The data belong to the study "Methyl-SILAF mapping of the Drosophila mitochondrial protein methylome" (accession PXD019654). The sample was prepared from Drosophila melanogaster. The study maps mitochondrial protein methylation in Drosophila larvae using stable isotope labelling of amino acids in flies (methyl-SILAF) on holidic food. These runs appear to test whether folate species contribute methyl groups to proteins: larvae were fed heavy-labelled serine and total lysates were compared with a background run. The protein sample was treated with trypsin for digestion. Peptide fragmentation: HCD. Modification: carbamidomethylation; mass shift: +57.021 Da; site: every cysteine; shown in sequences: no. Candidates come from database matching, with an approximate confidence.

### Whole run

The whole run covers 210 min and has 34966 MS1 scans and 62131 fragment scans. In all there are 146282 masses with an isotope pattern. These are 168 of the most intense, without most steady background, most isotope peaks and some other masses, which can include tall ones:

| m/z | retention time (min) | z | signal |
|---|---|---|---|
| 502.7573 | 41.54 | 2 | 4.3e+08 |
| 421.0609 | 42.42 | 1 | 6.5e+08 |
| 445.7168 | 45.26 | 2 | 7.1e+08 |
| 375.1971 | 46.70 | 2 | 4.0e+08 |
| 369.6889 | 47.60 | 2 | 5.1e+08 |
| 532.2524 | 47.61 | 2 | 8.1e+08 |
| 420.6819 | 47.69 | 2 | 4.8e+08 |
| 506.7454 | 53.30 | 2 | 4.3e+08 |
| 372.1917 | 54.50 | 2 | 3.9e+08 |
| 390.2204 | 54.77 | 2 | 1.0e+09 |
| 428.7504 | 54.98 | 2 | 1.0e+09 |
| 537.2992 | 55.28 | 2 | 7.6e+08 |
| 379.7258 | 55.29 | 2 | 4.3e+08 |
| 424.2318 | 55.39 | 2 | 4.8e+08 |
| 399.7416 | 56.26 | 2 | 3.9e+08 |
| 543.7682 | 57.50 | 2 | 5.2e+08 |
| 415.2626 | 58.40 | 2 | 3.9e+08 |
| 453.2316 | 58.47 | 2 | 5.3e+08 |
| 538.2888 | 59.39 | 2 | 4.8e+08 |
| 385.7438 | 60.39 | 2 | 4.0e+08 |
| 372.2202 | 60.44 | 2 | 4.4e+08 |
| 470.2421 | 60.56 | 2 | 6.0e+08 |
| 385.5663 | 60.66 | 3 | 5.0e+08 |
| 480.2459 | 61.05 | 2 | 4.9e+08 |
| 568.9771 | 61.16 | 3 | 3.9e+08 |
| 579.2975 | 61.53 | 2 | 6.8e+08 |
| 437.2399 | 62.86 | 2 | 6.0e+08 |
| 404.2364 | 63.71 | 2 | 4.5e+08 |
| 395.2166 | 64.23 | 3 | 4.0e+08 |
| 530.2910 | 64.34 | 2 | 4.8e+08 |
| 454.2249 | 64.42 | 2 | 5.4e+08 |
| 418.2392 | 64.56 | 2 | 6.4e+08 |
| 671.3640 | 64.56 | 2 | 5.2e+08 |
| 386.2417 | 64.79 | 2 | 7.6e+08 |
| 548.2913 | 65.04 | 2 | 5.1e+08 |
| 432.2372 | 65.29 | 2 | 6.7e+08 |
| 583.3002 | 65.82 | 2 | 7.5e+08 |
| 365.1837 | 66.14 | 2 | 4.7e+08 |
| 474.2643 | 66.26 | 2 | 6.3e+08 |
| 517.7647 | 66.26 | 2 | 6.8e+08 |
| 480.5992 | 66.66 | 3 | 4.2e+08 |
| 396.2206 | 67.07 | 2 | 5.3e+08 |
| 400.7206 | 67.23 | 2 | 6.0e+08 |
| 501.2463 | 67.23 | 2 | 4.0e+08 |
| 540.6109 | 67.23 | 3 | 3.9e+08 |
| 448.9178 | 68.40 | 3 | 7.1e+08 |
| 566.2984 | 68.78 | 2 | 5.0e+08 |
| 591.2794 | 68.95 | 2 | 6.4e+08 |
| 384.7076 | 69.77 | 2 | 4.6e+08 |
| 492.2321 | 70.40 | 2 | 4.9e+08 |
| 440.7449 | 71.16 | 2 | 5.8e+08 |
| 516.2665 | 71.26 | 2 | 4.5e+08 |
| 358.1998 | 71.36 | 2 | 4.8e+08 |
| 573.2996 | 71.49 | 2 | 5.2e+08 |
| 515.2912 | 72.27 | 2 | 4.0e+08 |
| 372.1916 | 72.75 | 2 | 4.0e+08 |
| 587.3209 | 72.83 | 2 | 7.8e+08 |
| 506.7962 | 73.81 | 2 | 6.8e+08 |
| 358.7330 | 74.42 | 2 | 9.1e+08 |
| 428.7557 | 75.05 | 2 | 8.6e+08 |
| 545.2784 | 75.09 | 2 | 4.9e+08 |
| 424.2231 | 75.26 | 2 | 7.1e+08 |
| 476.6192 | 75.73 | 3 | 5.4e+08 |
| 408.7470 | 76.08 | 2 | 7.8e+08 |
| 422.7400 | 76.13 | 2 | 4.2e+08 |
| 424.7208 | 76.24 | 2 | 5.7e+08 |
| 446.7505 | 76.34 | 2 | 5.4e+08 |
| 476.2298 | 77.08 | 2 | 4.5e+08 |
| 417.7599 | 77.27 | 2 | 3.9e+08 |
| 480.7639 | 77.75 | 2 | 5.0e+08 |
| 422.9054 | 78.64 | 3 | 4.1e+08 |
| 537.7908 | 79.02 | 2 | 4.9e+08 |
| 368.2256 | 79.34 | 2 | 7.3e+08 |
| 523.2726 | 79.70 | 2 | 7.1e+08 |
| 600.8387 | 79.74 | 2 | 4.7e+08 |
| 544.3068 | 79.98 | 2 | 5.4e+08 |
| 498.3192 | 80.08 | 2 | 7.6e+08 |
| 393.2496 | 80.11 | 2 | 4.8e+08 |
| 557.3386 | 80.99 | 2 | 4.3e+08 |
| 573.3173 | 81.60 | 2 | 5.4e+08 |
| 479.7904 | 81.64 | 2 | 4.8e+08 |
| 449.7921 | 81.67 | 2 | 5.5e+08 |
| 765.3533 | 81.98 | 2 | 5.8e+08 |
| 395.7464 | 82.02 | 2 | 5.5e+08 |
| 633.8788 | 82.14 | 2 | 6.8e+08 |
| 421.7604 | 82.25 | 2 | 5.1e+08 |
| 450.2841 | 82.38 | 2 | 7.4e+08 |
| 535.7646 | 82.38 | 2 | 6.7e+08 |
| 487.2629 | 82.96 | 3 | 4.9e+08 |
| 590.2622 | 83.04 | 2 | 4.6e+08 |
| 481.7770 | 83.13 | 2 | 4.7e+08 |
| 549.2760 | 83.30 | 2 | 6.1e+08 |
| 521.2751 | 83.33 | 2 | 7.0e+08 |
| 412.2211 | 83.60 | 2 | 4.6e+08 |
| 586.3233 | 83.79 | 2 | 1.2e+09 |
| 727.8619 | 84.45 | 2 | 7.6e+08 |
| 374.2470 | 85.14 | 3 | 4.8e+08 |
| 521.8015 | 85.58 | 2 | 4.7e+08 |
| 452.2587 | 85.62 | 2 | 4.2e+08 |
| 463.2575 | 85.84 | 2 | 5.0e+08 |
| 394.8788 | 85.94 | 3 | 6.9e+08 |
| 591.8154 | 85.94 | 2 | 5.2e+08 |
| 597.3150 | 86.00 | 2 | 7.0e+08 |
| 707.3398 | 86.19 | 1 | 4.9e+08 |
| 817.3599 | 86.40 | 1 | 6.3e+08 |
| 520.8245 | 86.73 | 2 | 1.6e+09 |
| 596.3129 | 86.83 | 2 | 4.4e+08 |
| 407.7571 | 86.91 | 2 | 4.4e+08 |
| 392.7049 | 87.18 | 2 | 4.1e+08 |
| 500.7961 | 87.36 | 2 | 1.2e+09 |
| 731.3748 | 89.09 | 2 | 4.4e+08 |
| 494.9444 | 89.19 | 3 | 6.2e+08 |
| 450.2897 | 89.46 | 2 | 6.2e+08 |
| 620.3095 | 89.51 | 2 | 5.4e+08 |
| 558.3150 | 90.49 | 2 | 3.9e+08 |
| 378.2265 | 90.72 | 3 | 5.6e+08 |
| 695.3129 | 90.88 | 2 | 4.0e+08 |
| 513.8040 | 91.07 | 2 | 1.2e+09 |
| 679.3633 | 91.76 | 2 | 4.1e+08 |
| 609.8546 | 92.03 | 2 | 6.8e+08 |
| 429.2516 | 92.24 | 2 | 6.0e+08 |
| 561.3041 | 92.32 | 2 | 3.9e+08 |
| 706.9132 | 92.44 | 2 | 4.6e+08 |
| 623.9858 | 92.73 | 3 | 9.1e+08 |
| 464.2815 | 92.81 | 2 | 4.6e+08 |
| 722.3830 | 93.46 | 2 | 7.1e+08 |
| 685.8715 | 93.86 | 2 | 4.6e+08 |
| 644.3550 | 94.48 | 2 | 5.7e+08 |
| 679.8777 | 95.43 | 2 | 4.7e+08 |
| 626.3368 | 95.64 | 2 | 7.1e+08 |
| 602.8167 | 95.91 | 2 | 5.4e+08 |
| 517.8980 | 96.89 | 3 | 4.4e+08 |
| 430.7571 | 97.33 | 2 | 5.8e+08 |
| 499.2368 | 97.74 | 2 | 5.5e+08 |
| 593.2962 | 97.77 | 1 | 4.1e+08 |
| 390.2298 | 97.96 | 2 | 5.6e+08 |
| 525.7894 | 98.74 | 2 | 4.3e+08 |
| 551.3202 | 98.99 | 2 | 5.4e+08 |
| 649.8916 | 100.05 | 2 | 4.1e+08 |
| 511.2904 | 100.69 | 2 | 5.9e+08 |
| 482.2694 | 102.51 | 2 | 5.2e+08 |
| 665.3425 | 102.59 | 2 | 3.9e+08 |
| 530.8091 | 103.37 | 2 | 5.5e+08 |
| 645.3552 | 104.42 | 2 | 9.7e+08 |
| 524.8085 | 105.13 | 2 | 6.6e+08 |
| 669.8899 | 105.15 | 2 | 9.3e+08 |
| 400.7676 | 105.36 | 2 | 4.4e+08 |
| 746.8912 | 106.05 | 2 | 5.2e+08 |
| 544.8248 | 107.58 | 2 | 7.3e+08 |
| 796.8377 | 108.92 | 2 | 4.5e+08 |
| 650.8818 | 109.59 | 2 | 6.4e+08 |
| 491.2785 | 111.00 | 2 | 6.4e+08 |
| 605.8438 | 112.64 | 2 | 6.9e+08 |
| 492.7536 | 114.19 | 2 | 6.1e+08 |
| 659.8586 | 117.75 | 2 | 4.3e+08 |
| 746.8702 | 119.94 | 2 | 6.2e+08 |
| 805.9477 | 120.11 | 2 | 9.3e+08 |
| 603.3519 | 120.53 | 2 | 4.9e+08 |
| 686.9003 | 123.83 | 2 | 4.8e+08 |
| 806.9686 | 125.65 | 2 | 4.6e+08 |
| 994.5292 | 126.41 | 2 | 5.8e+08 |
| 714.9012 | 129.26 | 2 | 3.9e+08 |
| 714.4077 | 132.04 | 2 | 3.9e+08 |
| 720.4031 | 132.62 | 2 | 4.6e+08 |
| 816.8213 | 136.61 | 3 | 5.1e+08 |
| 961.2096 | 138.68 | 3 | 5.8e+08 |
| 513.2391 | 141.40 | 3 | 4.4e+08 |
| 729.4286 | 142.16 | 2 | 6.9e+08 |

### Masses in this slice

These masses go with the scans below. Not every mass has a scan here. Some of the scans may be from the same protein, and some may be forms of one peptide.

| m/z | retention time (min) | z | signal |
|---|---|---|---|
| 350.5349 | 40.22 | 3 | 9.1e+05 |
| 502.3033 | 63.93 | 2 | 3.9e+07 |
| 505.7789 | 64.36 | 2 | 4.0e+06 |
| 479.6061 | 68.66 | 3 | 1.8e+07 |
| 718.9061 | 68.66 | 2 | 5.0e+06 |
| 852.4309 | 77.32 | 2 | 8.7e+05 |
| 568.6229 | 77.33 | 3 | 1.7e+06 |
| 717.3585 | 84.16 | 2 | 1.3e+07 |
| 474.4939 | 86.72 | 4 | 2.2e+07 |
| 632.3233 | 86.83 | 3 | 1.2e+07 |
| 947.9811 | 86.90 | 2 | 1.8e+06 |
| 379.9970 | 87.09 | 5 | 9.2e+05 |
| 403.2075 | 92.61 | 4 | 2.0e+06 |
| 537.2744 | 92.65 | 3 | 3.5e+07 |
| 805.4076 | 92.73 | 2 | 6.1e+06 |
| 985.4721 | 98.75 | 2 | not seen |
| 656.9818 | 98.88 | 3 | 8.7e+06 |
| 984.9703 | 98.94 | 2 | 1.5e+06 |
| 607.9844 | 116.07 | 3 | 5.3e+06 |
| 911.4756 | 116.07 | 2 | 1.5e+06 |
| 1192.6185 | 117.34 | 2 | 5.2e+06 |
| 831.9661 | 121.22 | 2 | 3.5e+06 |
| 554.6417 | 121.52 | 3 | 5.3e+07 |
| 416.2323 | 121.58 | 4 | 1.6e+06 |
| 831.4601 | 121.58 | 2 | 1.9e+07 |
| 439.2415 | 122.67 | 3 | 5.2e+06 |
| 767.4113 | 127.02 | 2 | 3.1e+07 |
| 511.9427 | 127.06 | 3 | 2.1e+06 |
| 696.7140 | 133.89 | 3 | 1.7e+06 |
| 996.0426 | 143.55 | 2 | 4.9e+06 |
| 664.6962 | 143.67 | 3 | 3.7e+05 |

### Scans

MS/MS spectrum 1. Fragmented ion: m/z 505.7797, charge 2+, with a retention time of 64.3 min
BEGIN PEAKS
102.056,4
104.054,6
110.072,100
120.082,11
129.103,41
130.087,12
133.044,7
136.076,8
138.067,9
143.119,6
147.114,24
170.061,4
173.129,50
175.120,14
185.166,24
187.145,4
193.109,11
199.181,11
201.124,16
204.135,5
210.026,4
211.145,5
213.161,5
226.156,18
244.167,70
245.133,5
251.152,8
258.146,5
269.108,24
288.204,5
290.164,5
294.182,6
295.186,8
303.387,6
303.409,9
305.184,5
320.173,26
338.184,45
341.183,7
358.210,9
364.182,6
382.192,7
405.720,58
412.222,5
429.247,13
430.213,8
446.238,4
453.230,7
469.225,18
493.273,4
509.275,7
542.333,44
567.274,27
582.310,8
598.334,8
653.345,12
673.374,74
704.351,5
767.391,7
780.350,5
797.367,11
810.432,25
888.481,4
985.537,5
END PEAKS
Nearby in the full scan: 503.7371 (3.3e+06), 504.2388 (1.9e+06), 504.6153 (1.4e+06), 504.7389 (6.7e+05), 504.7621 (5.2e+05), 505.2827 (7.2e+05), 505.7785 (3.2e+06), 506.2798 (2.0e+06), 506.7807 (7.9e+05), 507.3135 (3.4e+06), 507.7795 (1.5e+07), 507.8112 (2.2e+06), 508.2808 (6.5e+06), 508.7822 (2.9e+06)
Potential peptides:
  SLHMLANPK [near certain, 99%]
Source protein: Large ribosomal subunit protein uL15m (mRpL15, Q9VPF6)
Peak identities: 104.054 -> M immonium, 110.072 -> H immonium, 129.103 -> y(1)-H2O, 130.087 -> y(1)-NH3, 147.114 -> y(1), 173.129 -> a(2), 201.124 -> b(2), 226.156 -> y(2)-H2O, 244.167 -> y(2), 245.133 -> internal-ML, 251.152 -> internal-LH, 269.108 -> internal-HM, 320.173 -> b(3)-H2O, 338.184 -> b(3), 341.183 -> y(3)-NH3, 358.210 -> y(3), 382.192 -> internal-LHM, 405.720 -> y(7)++, 412.222 -> y(4)-NH3, 429.247 -> y(4), 430.213 -> internal-MLAN, 453.230 -> internal-HMLA, 469.225 -> b(4), 542.333 -> y(5), 582.310 -> b(5), 653.345 -> b(6), 673.374 -> y(6), 767.391 -> b(7), 810.432 -> y(7)

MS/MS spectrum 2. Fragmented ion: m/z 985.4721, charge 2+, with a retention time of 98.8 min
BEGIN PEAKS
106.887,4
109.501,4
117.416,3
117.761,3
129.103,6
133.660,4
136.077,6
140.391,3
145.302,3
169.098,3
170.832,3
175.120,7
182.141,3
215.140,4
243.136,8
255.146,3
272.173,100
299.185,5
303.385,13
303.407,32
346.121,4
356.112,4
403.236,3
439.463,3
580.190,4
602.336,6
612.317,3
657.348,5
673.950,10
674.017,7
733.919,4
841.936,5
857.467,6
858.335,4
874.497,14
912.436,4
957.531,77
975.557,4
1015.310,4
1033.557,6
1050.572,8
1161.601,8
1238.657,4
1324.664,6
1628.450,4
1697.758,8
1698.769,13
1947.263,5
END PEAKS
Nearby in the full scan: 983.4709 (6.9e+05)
Potential peptides:
  IEEDSAYEMLTTAKDPR selected as M+1 [likely, 80%]
Source protein: Large ribosomal subunit protein uL15m (mRpL15, Q9VPF6), if the peptide is right
Peak identities: 136.077 -> Y immonium, 175.120 -> y(1), 215.140 -> a(2), 243.136 -> b(2), 255.146 -> y(2)-NH3, 272.173 -> y(2), 1161.601 -> y(10), 1324.664 -> y(11), 1697.758 -> b(15), 1698.769 -> b(15) isotope

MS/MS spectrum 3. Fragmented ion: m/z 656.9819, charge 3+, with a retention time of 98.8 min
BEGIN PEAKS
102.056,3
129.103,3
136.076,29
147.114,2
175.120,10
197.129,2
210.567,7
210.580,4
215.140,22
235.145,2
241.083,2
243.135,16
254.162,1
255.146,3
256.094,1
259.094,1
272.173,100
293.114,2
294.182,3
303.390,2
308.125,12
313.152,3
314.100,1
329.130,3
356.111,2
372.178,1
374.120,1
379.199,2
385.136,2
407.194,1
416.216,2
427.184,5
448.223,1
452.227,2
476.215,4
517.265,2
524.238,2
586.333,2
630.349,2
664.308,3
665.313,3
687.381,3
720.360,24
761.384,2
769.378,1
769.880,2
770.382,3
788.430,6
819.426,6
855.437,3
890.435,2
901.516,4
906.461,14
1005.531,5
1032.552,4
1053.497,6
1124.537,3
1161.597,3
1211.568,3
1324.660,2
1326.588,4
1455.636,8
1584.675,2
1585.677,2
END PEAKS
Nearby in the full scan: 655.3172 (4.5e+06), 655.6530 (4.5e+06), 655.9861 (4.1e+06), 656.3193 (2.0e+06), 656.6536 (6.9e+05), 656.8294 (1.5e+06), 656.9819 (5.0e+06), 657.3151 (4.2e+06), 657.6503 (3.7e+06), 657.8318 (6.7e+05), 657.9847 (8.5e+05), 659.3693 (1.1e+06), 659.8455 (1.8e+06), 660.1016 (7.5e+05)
Potential peptides:
  IEEDSAYEMLTTAKDPR [near certain, 99%]
Source protein: Large ribosomal subunit protein uL15m (mRpL15, Q9VPF6)
Peak identities: 102.056 -> E immonium, 136.076 -> Y immonium, 175.120 -> y(1), 215.140 -> a(2), 241.083 -> internal-EE-H2O, 243.135 -> b(2), 254.162 -> y(2)-H2O, 255.146 -> y(2)-NH3, 259.094 -> internal-EE, 272.173 -> y(2), 293.114 -> internal-YE, 356.111 -> internal-EED-H2O, 372.178 -> b(3), 374.120 -> internal-EED, 416.216 -> internal-TAKD, 586.333 -> y(5), 687.381 -> y(6), 788.430 -> y(7), 901.516 -> y(8), 1032.552 -> y(9), 1161.597 -> y(10), 1324.660 -> y(11)

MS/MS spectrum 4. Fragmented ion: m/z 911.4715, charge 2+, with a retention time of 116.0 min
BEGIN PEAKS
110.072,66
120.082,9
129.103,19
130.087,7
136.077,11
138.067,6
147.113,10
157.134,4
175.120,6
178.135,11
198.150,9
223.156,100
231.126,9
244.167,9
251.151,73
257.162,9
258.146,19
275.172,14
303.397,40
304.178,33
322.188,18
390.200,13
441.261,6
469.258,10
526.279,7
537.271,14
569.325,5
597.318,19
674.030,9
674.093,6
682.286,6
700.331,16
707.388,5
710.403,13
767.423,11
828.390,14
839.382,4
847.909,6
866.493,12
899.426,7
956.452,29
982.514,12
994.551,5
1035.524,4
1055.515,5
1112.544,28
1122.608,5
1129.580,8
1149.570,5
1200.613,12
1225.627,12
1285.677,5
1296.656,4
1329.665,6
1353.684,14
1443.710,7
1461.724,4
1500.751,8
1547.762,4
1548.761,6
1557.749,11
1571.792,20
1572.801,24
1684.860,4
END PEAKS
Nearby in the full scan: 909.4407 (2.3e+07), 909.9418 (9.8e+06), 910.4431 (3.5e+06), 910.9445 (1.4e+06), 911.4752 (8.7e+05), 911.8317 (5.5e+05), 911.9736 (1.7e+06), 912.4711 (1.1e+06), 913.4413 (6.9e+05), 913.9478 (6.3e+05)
Potential peptides:
  HIAFGAIGVGAGAYFDQK [near certain, 99%]
Source protein: NADH dehydrogenase [ubiquinone] 1 subunit C2 (ND-B14.5B, Q9VQM2)
Peak identities: 110.072 -> H immonium, 120.082 -> F immonium, 129.103 -> y(1)-H2O, 130.087 -> y(1)-NH3, 136.077 -> Y immonium, 147.113 -> y(1), 223.156 -> a(2), 251.151 -> b(2), 257.162 -> y(2)-H2O, 258.146 -> y(2)-NH3, 275.172 -> y(2), 304.178 -> b(3)-H2O, 322.188 -> b(3), 390.200 -> y(3), 441.261 -> a(4), 469.258 -> b(4), 526.279 -> b(5), 537.271 -> y(4), 569.325 -> a(6), 597.318 -> b(6), 700.331 -> y(5), 710.403 -> b(7), 767.423 -> b(8), 828.390 -> y(7), 866.493 -> b(9), 899.426 -> y(8), 956.452 -> y(9), 994.551 -> b(11), 1055.515 -> y(10), 1112.544 -> y(11), 1122.608 -> b(13), 1225.627 -> y(12), 1285.677 -> b(14), 1296.656 -> y(13), 1353.684 -> y(14), 1500.751 -> y(15), 1547.762 -> b(16), 1548.761 -> b(16) isotope, 1571.792 -> y(16), 1572.801 -> y(16) isotope, 1684.860 -> y(17)

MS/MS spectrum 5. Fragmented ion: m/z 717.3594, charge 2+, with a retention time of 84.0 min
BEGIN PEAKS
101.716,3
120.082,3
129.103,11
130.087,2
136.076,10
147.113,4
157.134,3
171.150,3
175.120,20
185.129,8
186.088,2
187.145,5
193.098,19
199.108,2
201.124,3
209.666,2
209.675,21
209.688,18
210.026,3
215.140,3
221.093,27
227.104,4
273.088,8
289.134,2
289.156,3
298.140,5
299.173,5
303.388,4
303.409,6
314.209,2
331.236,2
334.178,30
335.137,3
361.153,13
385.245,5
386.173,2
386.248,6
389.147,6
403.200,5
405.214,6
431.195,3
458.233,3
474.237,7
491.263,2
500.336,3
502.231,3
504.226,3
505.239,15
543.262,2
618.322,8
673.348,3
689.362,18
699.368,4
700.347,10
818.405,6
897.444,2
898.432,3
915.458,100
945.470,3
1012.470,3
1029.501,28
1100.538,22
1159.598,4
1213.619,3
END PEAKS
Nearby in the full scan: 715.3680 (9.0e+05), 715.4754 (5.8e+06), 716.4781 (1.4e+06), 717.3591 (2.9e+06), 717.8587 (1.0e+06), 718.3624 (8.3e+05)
Potential peptides:
  GYLANPEAISQDR [near certain, 99%]
Source protein: Large ribosomal subunit protein uL15m (mRpL15, Q9VPF6)
Peak identities: 136.076 -> Y immonium, 157.134 -> internal-LA-CO, 175.120 -> y(1), 185.129 -> internal-LA, 186.088 -> internal-AN, 193.098 -> a(2), 199.108 -> internal-PE-CO, 201.124 -> internal-IS, 221.093 -> b(2), 227.104 -> internal-PE, 298.140 -> internal-PEA, 299.173 -> internal-LAN, 334.178 -> b(3), 405.214 -> b(4), 458.233 -> y(8)++, 502.231 -> b(5)-NH3, 505.239 -> y(4), 618.322 -> y(5), 689.362 -> y(6), 818.405 -> y(7), 897.444 -> y(8)-H2O, 898.432 -> y(8)-NH3, 915.458 -> y(8), 1012.470 -> y(9)-NH3, 1029.501 -> y(9), 1100.538 -> y(10), 1213.619 -> y(11)

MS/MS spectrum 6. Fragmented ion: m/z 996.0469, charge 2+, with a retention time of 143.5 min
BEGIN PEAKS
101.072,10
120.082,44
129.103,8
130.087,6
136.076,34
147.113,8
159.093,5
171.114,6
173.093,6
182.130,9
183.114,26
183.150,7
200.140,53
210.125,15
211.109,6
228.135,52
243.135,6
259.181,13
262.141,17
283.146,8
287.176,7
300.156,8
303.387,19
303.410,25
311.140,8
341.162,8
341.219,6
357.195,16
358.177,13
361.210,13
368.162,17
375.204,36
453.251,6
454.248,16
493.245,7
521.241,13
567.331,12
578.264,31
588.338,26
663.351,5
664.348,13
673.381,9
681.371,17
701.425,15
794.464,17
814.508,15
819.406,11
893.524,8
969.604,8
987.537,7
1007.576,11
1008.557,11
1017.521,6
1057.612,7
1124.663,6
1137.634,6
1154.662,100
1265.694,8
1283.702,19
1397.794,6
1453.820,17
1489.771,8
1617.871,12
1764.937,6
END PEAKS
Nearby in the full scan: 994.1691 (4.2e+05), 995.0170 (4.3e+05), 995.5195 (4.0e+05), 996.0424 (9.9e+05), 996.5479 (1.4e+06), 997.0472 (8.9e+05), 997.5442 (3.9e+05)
Potential peptides:
  QVFYGLEPGWLINIVDK [very likely, 90%]
Source protein: Large ribosomal subunit protein uL15m (mRpL15, Q9VPF6)
Peak identities: 101.072 -> a(1), 120.082 -> F immonium, 129.103 -> y(1)-H2O, 130.087 -> y(1)-NH3, 136.076 -> Y immonium, 147.113 -> y(1), 159.093 -> W immonium, 171.114 -> internal-GL, 200.140 -> a(2), 210.125 -> b(2)-H2O, 211.109 -> b(2)-NH3, 228.135 -> b(2), 243.135 -> internal-LE, 262.141 -> y(2), 283.146 -> internal-FY-CO, 300.156 -> internal-GLE, 311.140 -> internal-FY, 341.162 -> internal-PGW, 341.219 -> internal-LIN, 357.195 -> b(3)-H2O, 358.177 -> b(3)-NH3, 361.210 -> y(3), 368.162 -> internal-FYG, 375.204 -> b(3), 454.248 -> internal-PGWL, 521.241 -> b(4)-NH3, 567.331 -> internal-PGWLI, 578.264 -> b(5)-NH3, 588.338 -> y(5), 681.371 -> internal-PGWLIN, 701.425 -> y(6), 814.508 -> y(7), 819.406 -> b(7)-H2O, 987.537 -> precursor-NH3++, 1057.612 -> y(9), 1137.634 -> y(10)-NH3, 1154.662 -> y(10), 1265.694 -> y(11)-H2O, 1283.702 -> y(11), 1453.820 -> y(13)

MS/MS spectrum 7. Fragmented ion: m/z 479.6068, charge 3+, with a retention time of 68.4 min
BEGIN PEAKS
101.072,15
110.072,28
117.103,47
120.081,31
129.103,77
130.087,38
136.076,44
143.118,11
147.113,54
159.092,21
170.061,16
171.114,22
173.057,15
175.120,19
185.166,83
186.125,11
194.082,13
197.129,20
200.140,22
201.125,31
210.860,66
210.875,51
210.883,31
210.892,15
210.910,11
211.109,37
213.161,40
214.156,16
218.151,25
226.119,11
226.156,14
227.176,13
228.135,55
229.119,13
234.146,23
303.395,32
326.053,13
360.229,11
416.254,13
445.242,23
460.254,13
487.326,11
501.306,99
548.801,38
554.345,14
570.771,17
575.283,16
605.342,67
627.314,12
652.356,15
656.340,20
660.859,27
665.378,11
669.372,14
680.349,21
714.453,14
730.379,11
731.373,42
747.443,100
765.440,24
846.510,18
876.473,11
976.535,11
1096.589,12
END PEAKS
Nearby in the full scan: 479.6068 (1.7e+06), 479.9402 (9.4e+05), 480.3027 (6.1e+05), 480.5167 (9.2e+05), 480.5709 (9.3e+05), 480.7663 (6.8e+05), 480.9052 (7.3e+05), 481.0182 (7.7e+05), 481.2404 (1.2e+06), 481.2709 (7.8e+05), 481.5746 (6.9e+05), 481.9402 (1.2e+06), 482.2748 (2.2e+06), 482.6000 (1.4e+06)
Potential peptides:
  VQIGNLRPNPNSK [near certain, 99%]
Source protein: Large ribosomal subunit protein uL15m (mRpL15, Q9VPF6)
Peak identities: 101.072 -> Q immonium, 129.103 -> y(1)-H2O, 130.087 -> y(1)-NH3, 147.113 -> y(1), 200.140 -> a(2), 211.109 -> b(2)-NH3, 228.135 -> b(2), 234.146 -> y(2), 445.242 -> y(4), 548.801 -> y(10)++, 605.342 -> y(11)++, 656.340 -> y(6), 660.859 -> y(12)-NH3++, 669.372 -> y(12)++, 1096.589 -> y(10)

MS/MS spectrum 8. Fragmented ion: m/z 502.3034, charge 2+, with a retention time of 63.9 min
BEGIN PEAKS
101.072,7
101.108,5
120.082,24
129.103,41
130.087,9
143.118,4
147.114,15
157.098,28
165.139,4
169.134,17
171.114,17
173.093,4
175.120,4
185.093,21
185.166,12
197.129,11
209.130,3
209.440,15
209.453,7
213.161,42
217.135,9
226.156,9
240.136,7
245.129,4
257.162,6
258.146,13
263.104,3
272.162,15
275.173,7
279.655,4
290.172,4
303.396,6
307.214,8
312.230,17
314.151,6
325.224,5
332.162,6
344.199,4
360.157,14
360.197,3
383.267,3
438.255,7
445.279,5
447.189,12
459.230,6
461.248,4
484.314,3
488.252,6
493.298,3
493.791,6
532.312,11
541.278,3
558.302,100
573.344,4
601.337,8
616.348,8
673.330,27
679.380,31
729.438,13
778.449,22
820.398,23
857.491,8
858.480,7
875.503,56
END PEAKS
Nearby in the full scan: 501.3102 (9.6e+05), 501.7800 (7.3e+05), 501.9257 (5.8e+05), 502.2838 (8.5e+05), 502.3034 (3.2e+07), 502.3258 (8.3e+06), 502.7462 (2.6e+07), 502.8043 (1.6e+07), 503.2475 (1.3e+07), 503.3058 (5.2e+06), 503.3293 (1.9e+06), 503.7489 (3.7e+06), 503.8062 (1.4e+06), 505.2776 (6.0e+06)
Potential peptides:
  KPVFSGIQK [near certain, 99%]
Source protein: NADH dehydrogenase [ubiquinone] 1 subunit C2 (ND-B14.5B, Q9VQM2)
Peak identities: 101.072 -> Q immonium, 101.108 -> a(1), 120.082 -> F immonium, 129.103 -> y(1)-H2O, 130.087 -> y(1)-NH3, 147.114 -> y(1), 209.130 -> b(2)-NH3, 226.156 -> b(2), 257.162 -> y(2)-H2O, 258.146 -> y(2)-NH3, 275.173 -> y(2), 307.214 -> b(3)-H2O, 325.224 -> b(3), 344.199 -> internal-PVF, 438.255 -> y(8)++, 445.279 -> y(4), 488.252 -> internal-PVFSG, 493.298 -> precursor-H2O++, 493.791 -> precursor-NH3++, 532.312 -> y(5), 601.337 -> internal-PVFSGI, 616.348 -> b(6), 679.380 -> y(6), 729.438 -> b(7), 778.449 -> y(7), 857.491 -> b(8), 858.480 -> y(8)-NH3, 875.503 -> y(8)
Another precursor seems to contribute: SPFDPTGQR, 2+, precursor 502.75. Ions: 175.120 -> y(1), 185.093 -> b(2), 332.162 -> b(3), 447.189 -> b(4), 461.248 -> y(4), 558.302 -> y(5), 673.330 -> y(6), 820.398 -> y(7)

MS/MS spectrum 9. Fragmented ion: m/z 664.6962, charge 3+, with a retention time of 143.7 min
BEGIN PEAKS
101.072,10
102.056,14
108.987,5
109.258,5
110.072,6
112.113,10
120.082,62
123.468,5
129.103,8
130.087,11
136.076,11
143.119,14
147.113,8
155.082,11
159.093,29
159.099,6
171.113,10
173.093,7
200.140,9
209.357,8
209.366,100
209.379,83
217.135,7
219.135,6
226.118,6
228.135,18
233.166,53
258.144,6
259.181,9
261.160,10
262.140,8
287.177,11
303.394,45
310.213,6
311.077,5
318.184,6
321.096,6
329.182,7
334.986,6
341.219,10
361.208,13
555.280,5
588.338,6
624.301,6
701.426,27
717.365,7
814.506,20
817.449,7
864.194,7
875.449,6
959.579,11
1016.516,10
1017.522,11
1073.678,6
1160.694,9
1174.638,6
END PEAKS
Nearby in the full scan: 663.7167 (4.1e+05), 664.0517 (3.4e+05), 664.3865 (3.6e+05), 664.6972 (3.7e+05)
Potential peptides:
  QVFYGLEPGWLINIVDK selected as M+1 [very likely, 90%]
Source protein: Large ribosomal subunit protein uL15m (mRpL15, Q9VPF6)
Peak identities: 101.072 -> a(1), 102.056 -> E immonium, 120.082 -> F immonium, 129.103 -> y(1)-H2O, 130.087 -> y(1)-NH3, 136.076 -> Y immonium, 147.113 -> y(1), 159.093 -> W immonium, 200.140 -> a(2), 228.135 -> b(2), 262.140 -> y(2), 341.219 -> internal-LIN, 361.208 -> y(3), 588.338 -> y(5), 701.426 -> y(6), 814.506 -> y(7)

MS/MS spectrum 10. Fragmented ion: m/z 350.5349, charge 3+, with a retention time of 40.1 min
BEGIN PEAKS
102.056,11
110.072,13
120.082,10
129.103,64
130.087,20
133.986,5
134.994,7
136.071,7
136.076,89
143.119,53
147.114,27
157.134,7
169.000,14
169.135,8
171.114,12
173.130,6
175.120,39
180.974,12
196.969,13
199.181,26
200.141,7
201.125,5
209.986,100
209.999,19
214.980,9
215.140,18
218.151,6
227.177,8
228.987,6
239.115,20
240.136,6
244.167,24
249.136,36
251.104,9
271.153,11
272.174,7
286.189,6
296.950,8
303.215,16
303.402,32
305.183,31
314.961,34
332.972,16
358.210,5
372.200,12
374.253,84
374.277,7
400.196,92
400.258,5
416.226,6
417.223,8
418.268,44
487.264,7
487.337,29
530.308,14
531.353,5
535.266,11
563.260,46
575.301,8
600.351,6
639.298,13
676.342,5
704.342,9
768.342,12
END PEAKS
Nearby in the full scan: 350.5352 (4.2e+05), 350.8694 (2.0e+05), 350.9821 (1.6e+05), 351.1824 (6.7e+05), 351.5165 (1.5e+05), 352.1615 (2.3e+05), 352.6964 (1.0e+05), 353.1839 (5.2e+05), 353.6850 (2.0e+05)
Potential peptides:
  RNEYLAKR [near certain, 99%]
Source protein: NADH dehydrogenase [ubiquinone] 1 subunit C2 (ND-B14.5B, Q9VQM2)
Peak identities: 102.056 -> E immonium, 136.076 -> Y immonium, 175.120 -> y(1), 271.153 -> b(2), 286.189 -> y(2)-NH3, 303.215 -> y(2), 372.200 -> a(3), 374.253 -> y(3), 400.196 -> b(3), 487.337 -> y(4), 535.266 -> a(4), 563.260 -> b(4), 676.342 -> b(5)

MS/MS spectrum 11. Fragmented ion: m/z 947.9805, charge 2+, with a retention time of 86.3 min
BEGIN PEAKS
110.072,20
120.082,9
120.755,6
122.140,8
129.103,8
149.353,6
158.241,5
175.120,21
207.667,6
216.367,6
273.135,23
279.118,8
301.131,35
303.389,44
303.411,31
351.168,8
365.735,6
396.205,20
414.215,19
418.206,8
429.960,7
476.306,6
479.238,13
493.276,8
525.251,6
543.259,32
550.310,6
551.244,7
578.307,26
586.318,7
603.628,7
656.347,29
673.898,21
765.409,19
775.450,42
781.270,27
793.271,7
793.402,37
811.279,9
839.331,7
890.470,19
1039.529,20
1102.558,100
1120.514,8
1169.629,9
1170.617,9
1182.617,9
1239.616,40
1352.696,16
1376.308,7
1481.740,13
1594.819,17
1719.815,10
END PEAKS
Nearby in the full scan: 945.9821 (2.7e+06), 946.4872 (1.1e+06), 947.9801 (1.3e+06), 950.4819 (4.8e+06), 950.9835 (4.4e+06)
Potential peptides:
  HYIELHPDDFPVKER [near certain, 99%]
Source protein: NADH dehydrogenase [ubiquinone] 1 subunit C2 (ND-B14.5B, Q9VQM2)
Peak identities: 110.072 -> H immonium, 120.082 -> F immonium, 175.120 -> y(1), 273.135 -> a(2), 301.131 -> b(2), 396.205 -> b(3)-H2O, 414.215 -> b(3), 493.276 -> internal-IELH, 525.251 -> b(4)-H2O, 543.259 -> b(4), 656.347 -> b(5), 765.409 -> a(6), 775.450 -> y(6), 793.402 -> b(6), 890.470 -> y(7), 1102.558 -> y(9), 1120.514 -> b(9), 1239.616 -> y(10), 1352.696 -> y(11), 1481.740 -> y(12), 1594.819 -> y(13)

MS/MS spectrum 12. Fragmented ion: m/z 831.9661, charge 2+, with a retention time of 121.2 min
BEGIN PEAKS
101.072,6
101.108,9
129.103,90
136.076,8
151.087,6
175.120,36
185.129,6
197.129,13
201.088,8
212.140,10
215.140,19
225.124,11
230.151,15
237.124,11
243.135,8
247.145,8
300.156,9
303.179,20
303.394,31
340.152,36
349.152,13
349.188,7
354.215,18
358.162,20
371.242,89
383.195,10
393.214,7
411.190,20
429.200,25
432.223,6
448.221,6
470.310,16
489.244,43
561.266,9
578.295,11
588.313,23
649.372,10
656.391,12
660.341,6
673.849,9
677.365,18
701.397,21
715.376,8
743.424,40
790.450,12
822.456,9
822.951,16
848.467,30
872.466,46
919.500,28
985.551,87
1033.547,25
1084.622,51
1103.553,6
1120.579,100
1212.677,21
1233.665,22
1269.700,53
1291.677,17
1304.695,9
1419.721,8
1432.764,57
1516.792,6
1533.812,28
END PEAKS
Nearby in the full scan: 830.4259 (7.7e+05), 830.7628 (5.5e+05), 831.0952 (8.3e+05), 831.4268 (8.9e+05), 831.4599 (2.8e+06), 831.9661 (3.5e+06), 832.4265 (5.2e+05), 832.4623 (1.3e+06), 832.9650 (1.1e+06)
Potential peptides:
  KTYGQVLESWVPVR selected as M+1 [very likely, 90%]
Source protein: NADH dehydrogenase [ubiquinone] 1 subunit C2 (ND-B14.5B, Q9VQM2)
Peak identities: 101.072 -> Q immonium, 101.108 -> a(1), 136.076 -> Y immonium, 175.120 -> y(1), 197.129 -> internal-VP, 212.140 -> b(2)-H2O, 215.140 -> internal-LE-CO, 225.124 -> internal-LE-H2O, 230.151 -> b(2), 243.135 -> internal-LE, 349.152 -> internal-YGQ, 354.215 -> y(3)-NH3, 371.242 -> y(3), 393.214 -> b(3), 432.223 -> b(4)-H2O, 448.221 -> internal-YGQV, 470.310 -> y(4), 561.266 -> b(5)-NH3, 578.295 -> b(5), 649.372 -> a(6), 656.391 -> y(5), 660.341 -> b(6)-NH3, 677.365 -> b(6), 743.424 -> y(6), 790.450 -> b(7), 822.456 -> precursor-H2O++, 822.951 -> precursor-NH3++, 872.466 -> y(7), 919.500 -> b(8), 985.551 -> y(8), 1084.622 -> y(9), 1212.677 -> y(10), 1269.700 -> y(11), 1291.677 -> b(11), 1432.764 -> y(12), 1516.792 -> y(13)-NH3, 1533.812 -> y(13)

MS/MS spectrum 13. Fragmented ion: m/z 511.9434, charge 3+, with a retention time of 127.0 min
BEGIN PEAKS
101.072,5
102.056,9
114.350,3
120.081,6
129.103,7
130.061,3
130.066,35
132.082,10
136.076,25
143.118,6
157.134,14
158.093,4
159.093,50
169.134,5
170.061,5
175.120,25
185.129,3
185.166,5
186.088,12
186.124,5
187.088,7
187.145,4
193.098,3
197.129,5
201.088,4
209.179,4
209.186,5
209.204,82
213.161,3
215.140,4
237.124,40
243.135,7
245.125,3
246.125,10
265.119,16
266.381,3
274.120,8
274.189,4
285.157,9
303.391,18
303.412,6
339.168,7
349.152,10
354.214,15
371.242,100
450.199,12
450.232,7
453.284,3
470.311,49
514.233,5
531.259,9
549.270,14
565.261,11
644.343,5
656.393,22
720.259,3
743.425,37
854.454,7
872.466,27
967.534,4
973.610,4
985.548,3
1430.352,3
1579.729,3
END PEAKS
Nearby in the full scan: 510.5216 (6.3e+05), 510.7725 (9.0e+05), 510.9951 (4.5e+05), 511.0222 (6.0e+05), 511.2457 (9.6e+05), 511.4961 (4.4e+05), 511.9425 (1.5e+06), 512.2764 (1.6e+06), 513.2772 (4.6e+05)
Potential peptides:
  TYGQVLESWVPVR [near certain, 99%]
Source protein: NADH dehydrogenase [ubiquinone] 1 subunit C2 (ND-B14.5B, Q9VQM2)
Peak identities: 101.072 -> Q immonium, 102.056 -> E immonium, 136.076 -> Y immonium, 158.093 -> y(1)-NH3, 159.093 -> W immonium, 169.134 -> internal-VP-CO, 175.120 -> y(1), 185.166 -> internal-VL-CO, 186.088 -> internal-GQ, 186.124 -> y(3)++, 197.129 -> internal-VP, 213.161 -> internal-VL, 215.140 -> internal-LE-CO, 237.124 -> a(2), 243.135 -> internal-LE, 246.125 -> internal-SW-CO, 265.119 -> b(2), 274.120 -> internal-SW, 274.189 -> y(2), 285.157 -> internal-GQV, 349.152 -> internal-YGQ, 354.214 -> y(3)-NH3, 371.242 -> y(3), 450.199 -> b(4), 453.284 -> y(4)-NH3, 470.311 -> y(4), 531.259 -> b(5)-H2O, 549.270 -> b(5), 644.343 -> b(6)-H2O, 656.393 -> y(5), 743.425 -> y(6), 854.454 -> y(7)-H2O, 872.466 -> y(7), 967.534 -> y(8)-H2O, 985.548 -> y(8)

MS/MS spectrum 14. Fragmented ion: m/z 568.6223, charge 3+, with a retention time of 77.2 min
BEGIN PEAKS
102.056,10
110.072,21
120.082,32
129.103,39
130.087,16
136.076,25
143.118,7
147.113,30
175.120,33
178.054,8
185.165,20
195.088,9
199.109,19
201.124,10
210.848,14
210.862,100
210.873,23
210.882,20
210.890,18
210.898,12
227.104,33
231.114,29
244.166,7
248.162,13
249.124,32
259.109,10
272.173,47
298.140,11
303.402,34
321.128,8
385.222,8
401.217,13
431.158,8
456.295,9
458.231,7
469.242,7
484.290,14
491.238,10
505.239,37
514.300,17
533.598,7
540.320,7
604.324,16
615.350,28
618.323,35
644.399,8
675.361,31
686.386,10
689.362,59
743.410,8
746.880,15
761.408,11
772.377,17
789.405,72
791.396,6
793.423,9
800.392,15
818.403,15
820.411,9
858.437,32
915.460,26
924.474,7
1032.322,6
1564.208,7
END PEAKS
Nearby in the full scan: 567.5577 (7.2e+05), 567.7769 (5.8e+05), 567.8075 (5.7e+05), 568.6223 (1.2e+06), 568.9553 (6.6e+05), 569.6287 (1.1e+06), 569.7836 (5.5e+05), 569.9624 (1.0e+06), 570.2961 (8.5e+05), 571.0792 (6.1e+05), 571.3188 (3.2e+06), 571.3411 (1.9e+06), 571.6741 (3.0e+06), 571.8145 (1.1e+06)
Compared with scan 5, the neutral mass is about 270.14 Da heavier. The peaks in common include scan 5's y(1), y(4), y(5), y(6), y(7), y(8) and y(8)++. Shifted by that mass: that scan's b(2) to 491.238 (b(4) here), b(3) to 604.324 (b(5) here), b(4) to 675.361 (b(6) here).
Potential peptides:
  NRGYLANPEAISQDR [near certain, 99%]
Source protein: Large ribosomal subunit protein uL15m (mRpL15, Q9VPF6)
Peak identities: 102.056 -> E immonium, 136.076 -> Y immonium, 175.120 -> y(1), 298.140 -> internal-PEA, 458.231 -> y(8)++, 491.238 -> b(4), 505.239 -> y(4), 604.324 -> b(5), 618.323 -> y(5), 675.361 -> b(6), 689.362 -> y(6), 761.408 -> a(7), 772.377 -> b(7)-NH3, 789.405 -> b(7), 800.392 -> y(7)-H2O, 818.403 -> y(7), 915.460 -> y(8)

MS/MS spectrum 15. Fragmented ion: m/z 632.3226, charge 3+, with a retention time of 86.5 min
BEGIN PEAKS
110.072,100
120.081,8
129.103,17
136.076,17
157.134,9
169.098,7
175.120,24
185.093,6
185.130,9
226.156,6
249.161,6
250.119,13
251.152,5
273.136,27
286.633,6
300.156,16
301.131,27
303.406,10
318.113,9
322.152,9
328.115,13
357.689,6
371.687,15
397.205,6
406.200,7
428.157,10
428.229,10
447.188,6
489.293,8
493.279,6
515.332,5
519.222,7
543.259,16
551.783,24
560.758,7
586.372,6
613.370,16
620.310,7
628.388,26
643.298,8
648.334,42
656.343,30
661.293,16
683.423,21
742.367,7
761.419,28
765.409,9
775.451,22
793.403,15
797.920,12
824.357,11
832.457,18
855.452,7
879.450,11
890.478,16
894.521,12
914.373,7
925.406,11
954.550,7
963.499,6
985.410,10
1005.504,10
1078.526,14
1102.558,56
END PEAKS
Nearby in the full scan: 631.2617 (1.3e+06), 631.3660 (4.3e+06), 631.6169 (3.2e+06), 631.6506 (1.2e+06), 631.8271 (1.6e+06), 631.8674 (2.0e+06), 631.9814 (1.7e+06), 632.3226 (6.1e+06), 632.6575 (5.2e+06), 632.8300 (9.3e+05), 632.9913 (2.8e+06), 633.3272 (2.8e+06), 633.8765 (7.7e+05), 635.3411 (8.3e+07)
Same neutral mass as scan 11, in a different charge state and at about the same time. Shared peaks include that scan's b(2), b(4), b(5), b(6), y(1), y(6), y(7) and y(9).
Potential peptides:
  HYIELHPDDFPVKER [near certain, 99%]
Source protein: NADH dehydrogenase [ubiquinone] 1 subunit C2 (ND-B14.5B, Q9VQM2)
Peak identities: 110.072 -> H immonium, 120.081 -> F immonium, 136.076 -> Y immonium, 175.120 -> y(1), 251.152 -> internal-LH, 273.136 -> a(2), 301.131 -> b(2), 328.115 -> internal-PDD, 397.205 -> b(6)++, 406.200 -> internal-YIE, 493.279 -> internal-IELH, 543.259 -> b(4), 551.783 -> y(9)++, 560.758 -> b(9)++, 620.310 -> y(10)++, 656.343 -> b(5), 765.409 -> a(6), 775.451 -> y(6), 793.403 -> b(6), 797.920 -> y(13)++, 879.450 -> y(14)++, 890.478 -> y(7), 1005.504 -> y(8), 1102.558 -> y(9)

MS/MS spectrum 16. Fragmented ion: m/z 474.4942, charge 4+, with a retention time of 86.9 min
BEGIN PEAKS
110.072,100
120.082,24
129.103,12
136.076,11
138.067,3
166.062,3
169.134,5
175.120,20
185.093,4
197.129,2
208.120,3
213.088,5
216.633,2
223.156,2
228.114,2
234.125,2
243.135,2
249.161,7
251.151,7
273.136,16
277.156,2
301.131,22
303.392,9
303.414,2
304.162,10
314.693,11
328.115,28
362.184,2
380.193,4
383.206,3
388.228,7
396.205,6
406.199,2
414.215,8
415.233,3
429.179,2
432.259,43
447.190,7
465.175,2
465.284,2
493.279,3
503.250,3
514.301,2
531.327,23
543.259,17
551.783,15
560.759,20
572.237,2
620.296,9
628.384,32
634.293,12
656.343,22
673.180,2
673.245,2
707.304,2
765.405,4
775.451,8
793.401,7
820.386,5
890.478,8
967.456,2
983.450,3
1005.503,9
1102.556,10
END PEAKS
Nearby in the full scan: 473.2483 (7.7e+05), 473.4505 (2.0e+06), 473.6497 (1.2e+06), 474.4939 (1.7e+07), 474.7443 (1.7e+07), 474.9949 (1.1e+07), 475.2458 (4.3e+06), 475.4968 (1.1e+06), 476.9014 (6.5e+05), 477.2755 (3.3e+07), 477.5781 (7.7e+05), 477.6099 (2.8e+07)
Same neutral mass as scan 11, at another charge. Shared peaks include that scan's b(3), b(4), b(5), b(6), y(1), y(6), y(7) and y(9).
Potential peptides:
  HYIELHPDDFPVKER [near certain, 99%]
Source protein: NADH dehydrogenase [ubiquinone] 1 subunit C2 (ND-B14.5B, Q9VQM2)
Peak identities: 110.072 -> H immonium, 120.082 -> F immonium, 136.076 -> Y immonium, 169.134 -> internal-PV-CO, 175.120 -> y(1), 185.093 -> internal-PD-CO, 197.129 -> internal-PV, 208.120 -> y(3)-NH3++, 213.088 -> internal-PD, 216.633 -> y(3)++, 223.156 -> internal-LH-CO, 243.135 -> internal-IE, 249.161 -> internal-YI-CO, 251.151 -> internal-LH, 273.136 -> a(2), 277.156 -> internal-YI, 301.131 -> b(2), 304.162 -> y(2), 314.693 -> y(5)++, 328.115 -> internal-PDD, 362.184 -> internal-ELH-H2O, 380.193 -> internal-ELH, 388.228 -> y(6)++, 396.205 -> b(3)-H2O, 406.199 -> internal-YIE, 414.215 -> b(3), 415.233 -> y(3)-NH3, 432.259 -> y(3), 465.175 -> internal-HPDD, 493.279 -> internal-IELH, 503.250 -> b(8)++, 514.301 -> y(4)-NH3, 531.327 -> y(4), 543.259 -> b(4), 551.783 -> y(9)++, 560.759 -> b(9)++, 572.237 -> internal-PDDFP, 628.384 -> y(5), 634.293 -> b(10)++, 656.343 -> b(5), 765.405 -> a(6), 775.451 -> y(6), 793.401 -> b(6), 890.478 -> y(7), 1005.503 -> y(8), 1102.556 -> y(9)

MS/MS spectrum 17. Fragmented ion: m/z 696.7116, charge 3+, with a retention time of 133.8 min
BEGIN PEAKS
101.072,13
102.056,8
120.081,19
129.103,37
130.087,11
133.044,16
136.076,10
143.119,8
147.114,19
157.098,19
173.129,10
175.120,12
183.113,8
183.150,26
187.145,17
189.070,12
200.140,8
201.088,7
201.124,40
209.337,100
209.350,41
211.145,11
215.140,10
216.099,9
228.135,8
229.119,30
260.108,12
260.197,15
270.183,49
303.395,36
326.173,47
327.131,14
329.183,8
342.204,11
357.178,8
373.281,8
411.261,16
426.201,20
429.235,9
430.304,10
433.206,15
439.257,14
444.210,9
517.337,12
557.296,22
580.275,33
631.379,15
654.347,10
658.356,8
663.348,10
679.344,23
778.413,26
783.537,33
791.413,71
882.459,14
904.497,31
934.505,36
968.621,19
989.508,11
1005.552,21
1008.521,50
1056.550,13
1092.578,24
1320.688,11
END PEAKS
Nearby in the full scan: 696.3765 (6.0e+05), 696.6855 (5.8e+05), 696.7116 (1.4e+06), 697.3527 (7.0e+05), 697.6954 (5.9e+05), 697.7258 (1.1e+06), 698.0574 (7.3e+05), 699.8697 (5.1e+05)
Potential peptides:
  IDISQPIDISTLCNSGLLK selected as M+1 [near certain, 99%]
Source protein: Large ribosomal subunit protein uL15m (mRpL15, Q9VPF6)
Peak identities: 101.072 -> Q immonium, 129.103 -> y(1)-H2O, 130.087 -> y(1)-NH3, 133.044 -> C(cam) immonium, 147.114 -> y(1), 187.145 -> y(3)++, 201.124 -> a(2), 229.119 -> b(2), 260.197 -> y(2), 326.173 -> internal-PID, 329.183 -> internal-ISQ, 342.204 -> b(3), 373.281 -> y(3), 429.235 -> b(4), 430.304 -> y(4), 439.257 -> internal-PIDI, 444.210 -> internal-DISQ, 517.337 -> y(5), 557.296 -> b(5), 631.379 -> y(6), 654.347 -> b(6), 791.413 -> y(7), 882.459 -> b(8), 904.497 -> y(8), 1005.552 -> y(9), 1092.578 -> y(10), 1320.688 -> y(12)

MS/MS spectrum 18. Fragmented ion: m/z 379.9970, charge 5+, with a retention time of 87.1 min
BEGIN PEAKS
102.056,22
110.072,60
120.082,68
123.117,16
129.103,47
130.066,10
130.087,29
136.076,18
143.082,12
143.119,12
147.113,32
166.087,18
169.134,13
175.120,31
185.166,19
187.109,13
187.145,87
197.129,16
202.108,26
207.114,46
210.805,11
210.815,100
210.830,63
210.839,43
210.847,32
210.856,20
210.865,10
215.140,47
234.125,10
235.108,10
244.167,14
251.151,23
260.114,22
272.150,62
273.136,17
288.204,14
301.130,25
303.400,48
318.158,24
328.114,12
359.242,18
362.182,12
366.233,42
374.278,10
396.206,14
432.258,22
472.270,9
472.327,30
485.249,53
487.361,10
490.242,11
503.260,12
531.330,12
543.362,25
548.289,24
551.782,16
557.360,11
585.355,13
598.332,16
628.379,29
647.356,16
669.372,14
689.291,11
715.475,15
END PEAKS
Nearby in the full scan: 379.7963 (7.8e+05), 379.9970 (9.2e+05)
Potential peptides:
  HYIELHPDDFPVKER selected as M+1 [very likely, 85%]
Source protein: NADH dehydrogenase [ubiquinone] 1 subunit C2 (ND-B14.5B, Q9VQM2)
Peak identities: 102.056 -> E immonium, 110.072 -> H immonium, 120.082 -> F immonium, 136.076 -> Y immonium, 175.120 -> y(1), 273.136 -> a(2), 301.130 -> b(2), 396.206 -> b(3)-H2O, 432.258 -> y(3), 503.260 -> y(8)++, 531.330 -> y(4), 551.782 -> y(9)++, 628.379 -> y(5)

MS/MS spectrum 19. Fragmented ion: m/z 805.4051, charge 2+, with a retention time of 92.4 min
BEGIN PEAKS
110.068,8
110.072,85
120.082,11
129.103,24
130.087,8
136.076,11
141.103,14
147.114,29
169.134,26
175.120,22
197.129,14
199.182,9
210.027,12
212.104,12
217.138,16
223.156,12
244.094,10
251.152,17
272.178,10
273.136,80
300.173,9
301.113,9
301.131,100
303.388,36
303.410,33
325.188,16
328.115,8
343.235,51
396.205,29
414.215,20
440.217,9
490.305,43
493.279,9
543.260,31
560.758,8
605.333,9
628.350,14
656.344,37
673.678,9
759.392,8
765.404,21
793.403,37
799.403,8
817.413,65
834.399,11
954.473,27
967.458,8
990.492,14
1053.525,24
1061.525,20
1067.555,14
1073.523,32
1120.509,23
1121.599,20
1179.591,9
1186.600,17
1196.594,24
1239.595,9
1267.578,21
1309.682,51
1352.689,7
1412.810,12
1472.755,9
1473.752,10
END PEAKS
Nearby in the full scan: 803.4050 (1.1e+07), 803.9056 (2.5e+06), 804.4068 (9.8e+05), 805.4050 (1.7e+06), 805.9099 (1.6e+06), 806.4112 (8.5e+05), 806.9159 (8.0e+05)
Relative to scan 15, the neutral mass is about 285.15 Da lighter. Shared peaks include scan 15's b(2), b(4), b(5), b(6) and b(9)++. Moved by the same mass: scan 15's y(6) to 490.305 (y(4) here), y(7) to 605.333 (y(5) here), y(9) to 817.413 (y(7) here).
Potential peptides:
  HYIELHPDDFPVK [near certain, 99%]
Source protein: NADH dehydrogenase [ubiquinone] 1 subunit C2 (ND-B14.5B, Q9VQM2)
Peak identities: 110.072 -> H immonium, 120.082 -> F immonium, 129.103 -> y(1)-H2O, 130.087 -> y(1)-NH3, 136.076 -> Y immonium, 147.114 -> y(1), 169.134 -> internal-PV-CO, 197.129 -> internal-PV, 223.156 -> internal-LH-CO, 251.152 -> internal-LH, 273.136 -> a(2), 301.131 -> b(2), 328.115 -> internal-PDD, 343.235 -> y(3), 396.205 -> b(3)-H2O, 414.215 -> b(3), 490.305 -> y(4), 493.279 -> internal-IELH, 543.260 -> b(4), 560.758 -> b(9)++, 605.333 -> y(5), 628.350 -> a(5), 656.344 -> b(5), 765.404 -> a(6), 793.403 -> b(6), 799.403 -> y(7)-H2O, 817.413 -> y(7), 954.473 -> y(8), 1067.555 -> y(9), 1120.509 -> b(9), 1196.594 -> y(10), 1267.578 -> b(10), 1309.682 -> y(11), 1472.755 -> y(12), 1473.752 -> y(12) isotope

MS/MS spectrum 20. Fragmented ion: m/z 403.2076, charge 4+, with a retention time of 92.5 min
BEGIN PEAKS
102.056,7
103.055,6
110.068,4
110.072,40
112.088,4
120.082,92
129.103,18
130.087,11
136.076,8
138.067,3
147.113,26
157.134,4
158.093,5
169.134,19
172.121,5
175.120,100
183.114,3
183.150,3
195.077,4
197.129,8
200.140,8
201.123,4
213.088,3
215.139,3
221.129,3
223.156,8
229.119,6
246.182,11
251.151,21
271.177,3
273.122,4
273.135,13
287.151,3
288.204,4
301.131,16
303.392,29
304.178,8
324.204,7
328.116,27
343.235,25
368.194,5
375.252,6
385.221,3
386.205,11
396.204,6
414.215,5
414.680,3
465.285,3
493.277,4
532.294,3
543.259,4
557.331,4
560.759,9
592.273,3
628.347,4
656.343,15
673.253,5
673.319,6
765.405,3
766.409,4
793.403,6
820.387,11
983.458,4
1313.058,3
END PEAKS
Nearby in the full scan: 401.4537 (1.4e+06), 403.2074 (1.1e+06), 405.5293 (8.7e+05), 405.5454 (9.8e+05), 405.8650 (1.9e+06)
Same neutral mass as scan 19, in a different charge state and at about the same time. Shared peaks include that scan's b(2), b(3), b(4), b(5), b(6), b(9)++, y(1) and y(3).
Potential peptides:
  HYIELHPDDFPVK [near certain, 99%]
Source protein: NADH dehydrogenase [ubiquinone] 1 subunit C2 (ND-B14.5B, Q9VQM2)
Peak identities: 102.056 -> E immonium, 110.072 -> H immonium, 120.082 -> F immonium, 129.103 -> y(1)-H2O, 130.087 -> y(1)-NH3, 136.076 -> Y immonium, 147.113 -> y(1), 169.134 -> internal-PV-CO, 172.121 -> y(3)++, 197.129 -> internal-PV, 213.088 -> internal-PD, 223.156 -> internal-LH-CO, 246.182 -> y(2), 251.151 -> internal-LH, 273.135 -> a(2), 301.131 -> b(2), 328.116 -> internal-PDD, 343.235 -> y(3), 396.204 -> b(3)-H2O, 414.215 -> b(3), 493.277 -> internal-IELH, 543.259 -> b(4), 560.759 -> b(9)++, 628.347 -> a(5), 656.343 -> b(5), 765.405 -> a(6), 793.403 -> b(6)

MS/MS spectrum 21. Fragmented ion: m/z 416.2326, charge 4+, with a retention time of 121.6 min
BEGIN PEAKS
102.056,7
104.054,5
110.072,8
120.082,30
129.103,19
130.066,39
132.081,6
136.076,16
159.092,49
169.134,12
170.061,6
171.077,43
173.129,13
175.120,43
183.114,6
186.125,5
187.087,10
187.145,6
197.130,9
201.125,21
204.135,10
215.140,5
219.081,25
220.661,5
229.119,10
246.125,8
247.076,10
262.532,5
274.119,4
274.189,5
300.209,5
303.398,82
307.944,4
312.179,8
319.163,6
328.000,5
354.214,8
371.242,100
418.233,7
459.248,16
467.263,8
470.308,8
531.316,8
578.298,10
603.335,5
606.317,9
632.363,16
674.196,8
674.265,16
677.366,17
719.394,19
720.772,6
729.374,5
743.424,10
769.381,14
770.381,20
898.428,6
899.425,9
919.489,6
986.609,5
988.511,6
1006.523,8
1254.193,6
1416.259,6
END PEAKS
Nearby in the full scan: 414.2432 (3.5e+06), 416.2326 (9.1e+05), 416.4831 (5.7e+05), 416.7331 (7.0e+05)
Compared with scan 13, the neutral mass is about 128.09 Da heavier. The peaks in common include that scan's y(1), y(2), y(3), y(3)++, y(4) and y(6). Moved by the same mass: scan 13's b(4) to 578.298 (b(5) here), b(5) to 677.366 (b(6) here).
Potential peptides:
  KTYGQVLESWVPVR [near certain, 99%]
Source protein: NADH dehydrogenase [ubiquinone] 1 subunit C2 (ND-B14.5B, Q9VQM2)
Peak identities: 102.056 -> E immonium, 136.076 -> Y immonium, 159.092 -> W immonium, 175.120 -> y(1), 186.125 -> y(3)++, 274.189 -> y(2), 354.214 -> y(3)-NH3, 371.242 -> y(3), 470.308 -> y(4), 578.298 -> b(5), 677.366 -> b(6), 743.424 -> y(6), 919.489 -> b(8), 988.511 -> b(9)-H2O, 1006.523 -> b(9)

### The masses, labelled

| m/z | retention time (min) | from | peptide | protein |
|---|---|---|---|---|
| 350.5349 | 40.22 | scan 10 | RNEYLAKR | ND-B14.5B |
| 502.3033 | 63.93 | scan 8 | KPVFSGIQK | ND-B14.5B |
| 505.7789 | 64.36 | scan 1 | SLHMLANPK | mRpL15 |
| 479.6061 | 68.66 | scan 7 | VQIGNLRPNPNSK | mRpL15 |
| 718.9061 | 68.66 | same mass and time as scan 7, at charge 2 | VQIGNLRPNPNSK | mRpL15 |
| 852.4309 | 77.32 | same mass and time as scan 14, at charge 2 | NRGYLANPEAISQDR | mRpL15 |
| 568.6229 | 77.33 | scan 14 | NRGYLANPEAISQDR | mRpL15 |
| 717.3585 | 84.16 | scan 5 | GYLANPEAISQDR | mRpL15 |
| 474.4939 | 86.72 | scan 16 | HYIELHPDDFPVKER | ND-B14.5B |
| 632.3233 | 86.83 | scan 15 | HYIELHPDDFPVKER | ND-B14.5B |
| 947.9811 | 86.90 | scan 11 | HYIELHPDDFPVKER | ND-B14.5B |
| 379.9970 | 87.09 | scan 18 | HYIELHPDDFPVKER selected as M+1 | ND-B14.5B |
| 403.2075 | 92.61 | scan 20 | HYIELHPDDFPVK | ND-B14.5B |
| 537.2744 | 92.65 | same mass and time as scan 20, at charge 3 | HYIELHPDDFPVK | ND-B14.5B |
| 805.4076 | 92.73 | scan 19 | HYIELHPDDFPVK | ND-B14.5B |
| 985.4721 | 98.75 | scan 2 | IEEDSAYEMLTTAKDPR selected as M+1 (uncertain) | mRpL15, if the peptide is right |
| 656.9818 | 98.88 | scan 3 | IEEDSAYEMLTTAKDPR | mRpL15 |
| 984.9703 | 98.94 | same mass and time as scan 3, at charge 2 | IEEDSAYEMLTTAKDPR | mRpL15 |
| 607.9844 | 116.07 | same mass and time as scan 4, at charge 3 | HIAFGAIGVGAGAYFDQK | ND-B14.5B |
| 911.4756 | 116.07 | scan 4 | HIAFGAIGVGAGAYFDQK | ND-B14.5B |
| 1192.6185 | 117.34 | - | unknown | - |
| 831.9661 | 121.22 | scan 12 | KTYGQVLESWVPVR selected as M+1 | ND-B14.5B |
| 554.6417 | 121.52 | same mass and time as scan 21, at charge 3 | KTYGQVLESWVPVR | ND-B14.5B |
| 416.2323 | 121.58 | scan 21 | KTYGQVLESWVPVR | ND-B14.5B |
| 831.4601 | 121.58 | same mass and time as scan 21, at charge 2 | KTYGQVLESWVPVR | ND-B14.5B |
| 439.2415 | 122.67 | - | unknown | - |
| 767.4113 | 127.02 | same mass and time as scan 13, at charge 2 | TYGQVLESWVPVR | ND-B14.5B |
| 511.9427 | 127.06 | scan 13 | TYGQVLESWVPVR | ND-B14.5B |
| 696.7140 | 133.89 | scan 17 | IDISQPIDISTLCNSGLLK selected as M+1 | mRpL15 |
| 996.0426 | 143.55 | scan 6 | QVFYGLEPGWLINIVDK | mRpL15 |
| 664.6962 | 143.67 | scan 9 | QVFYGLEPGWLINIVDK selected as M+1 | mRpL15 |

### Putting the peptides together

- Scans 1, 3, 5, 6, 7, 9, 14 and 17: 7 peptides of Large ribosomal subunit protein uL15m (mRpL15, Q9VPF6). These scans cover residues 21-33, 109-127, 182-190, 218-232 and 246-279 of its 286 residues. Scan 2 may belong here too.
- Scans 4, 8, 10, 11, 12, 13, 15, 16, 18, 19, 20 and 21: 7 peptides of NADH dehydrogenase [ubiquinone] 1 subunit C2 (ND-B14.5B, Q9VQM2). These scans cover residues 48-82 and 88-116 of its 116 residues.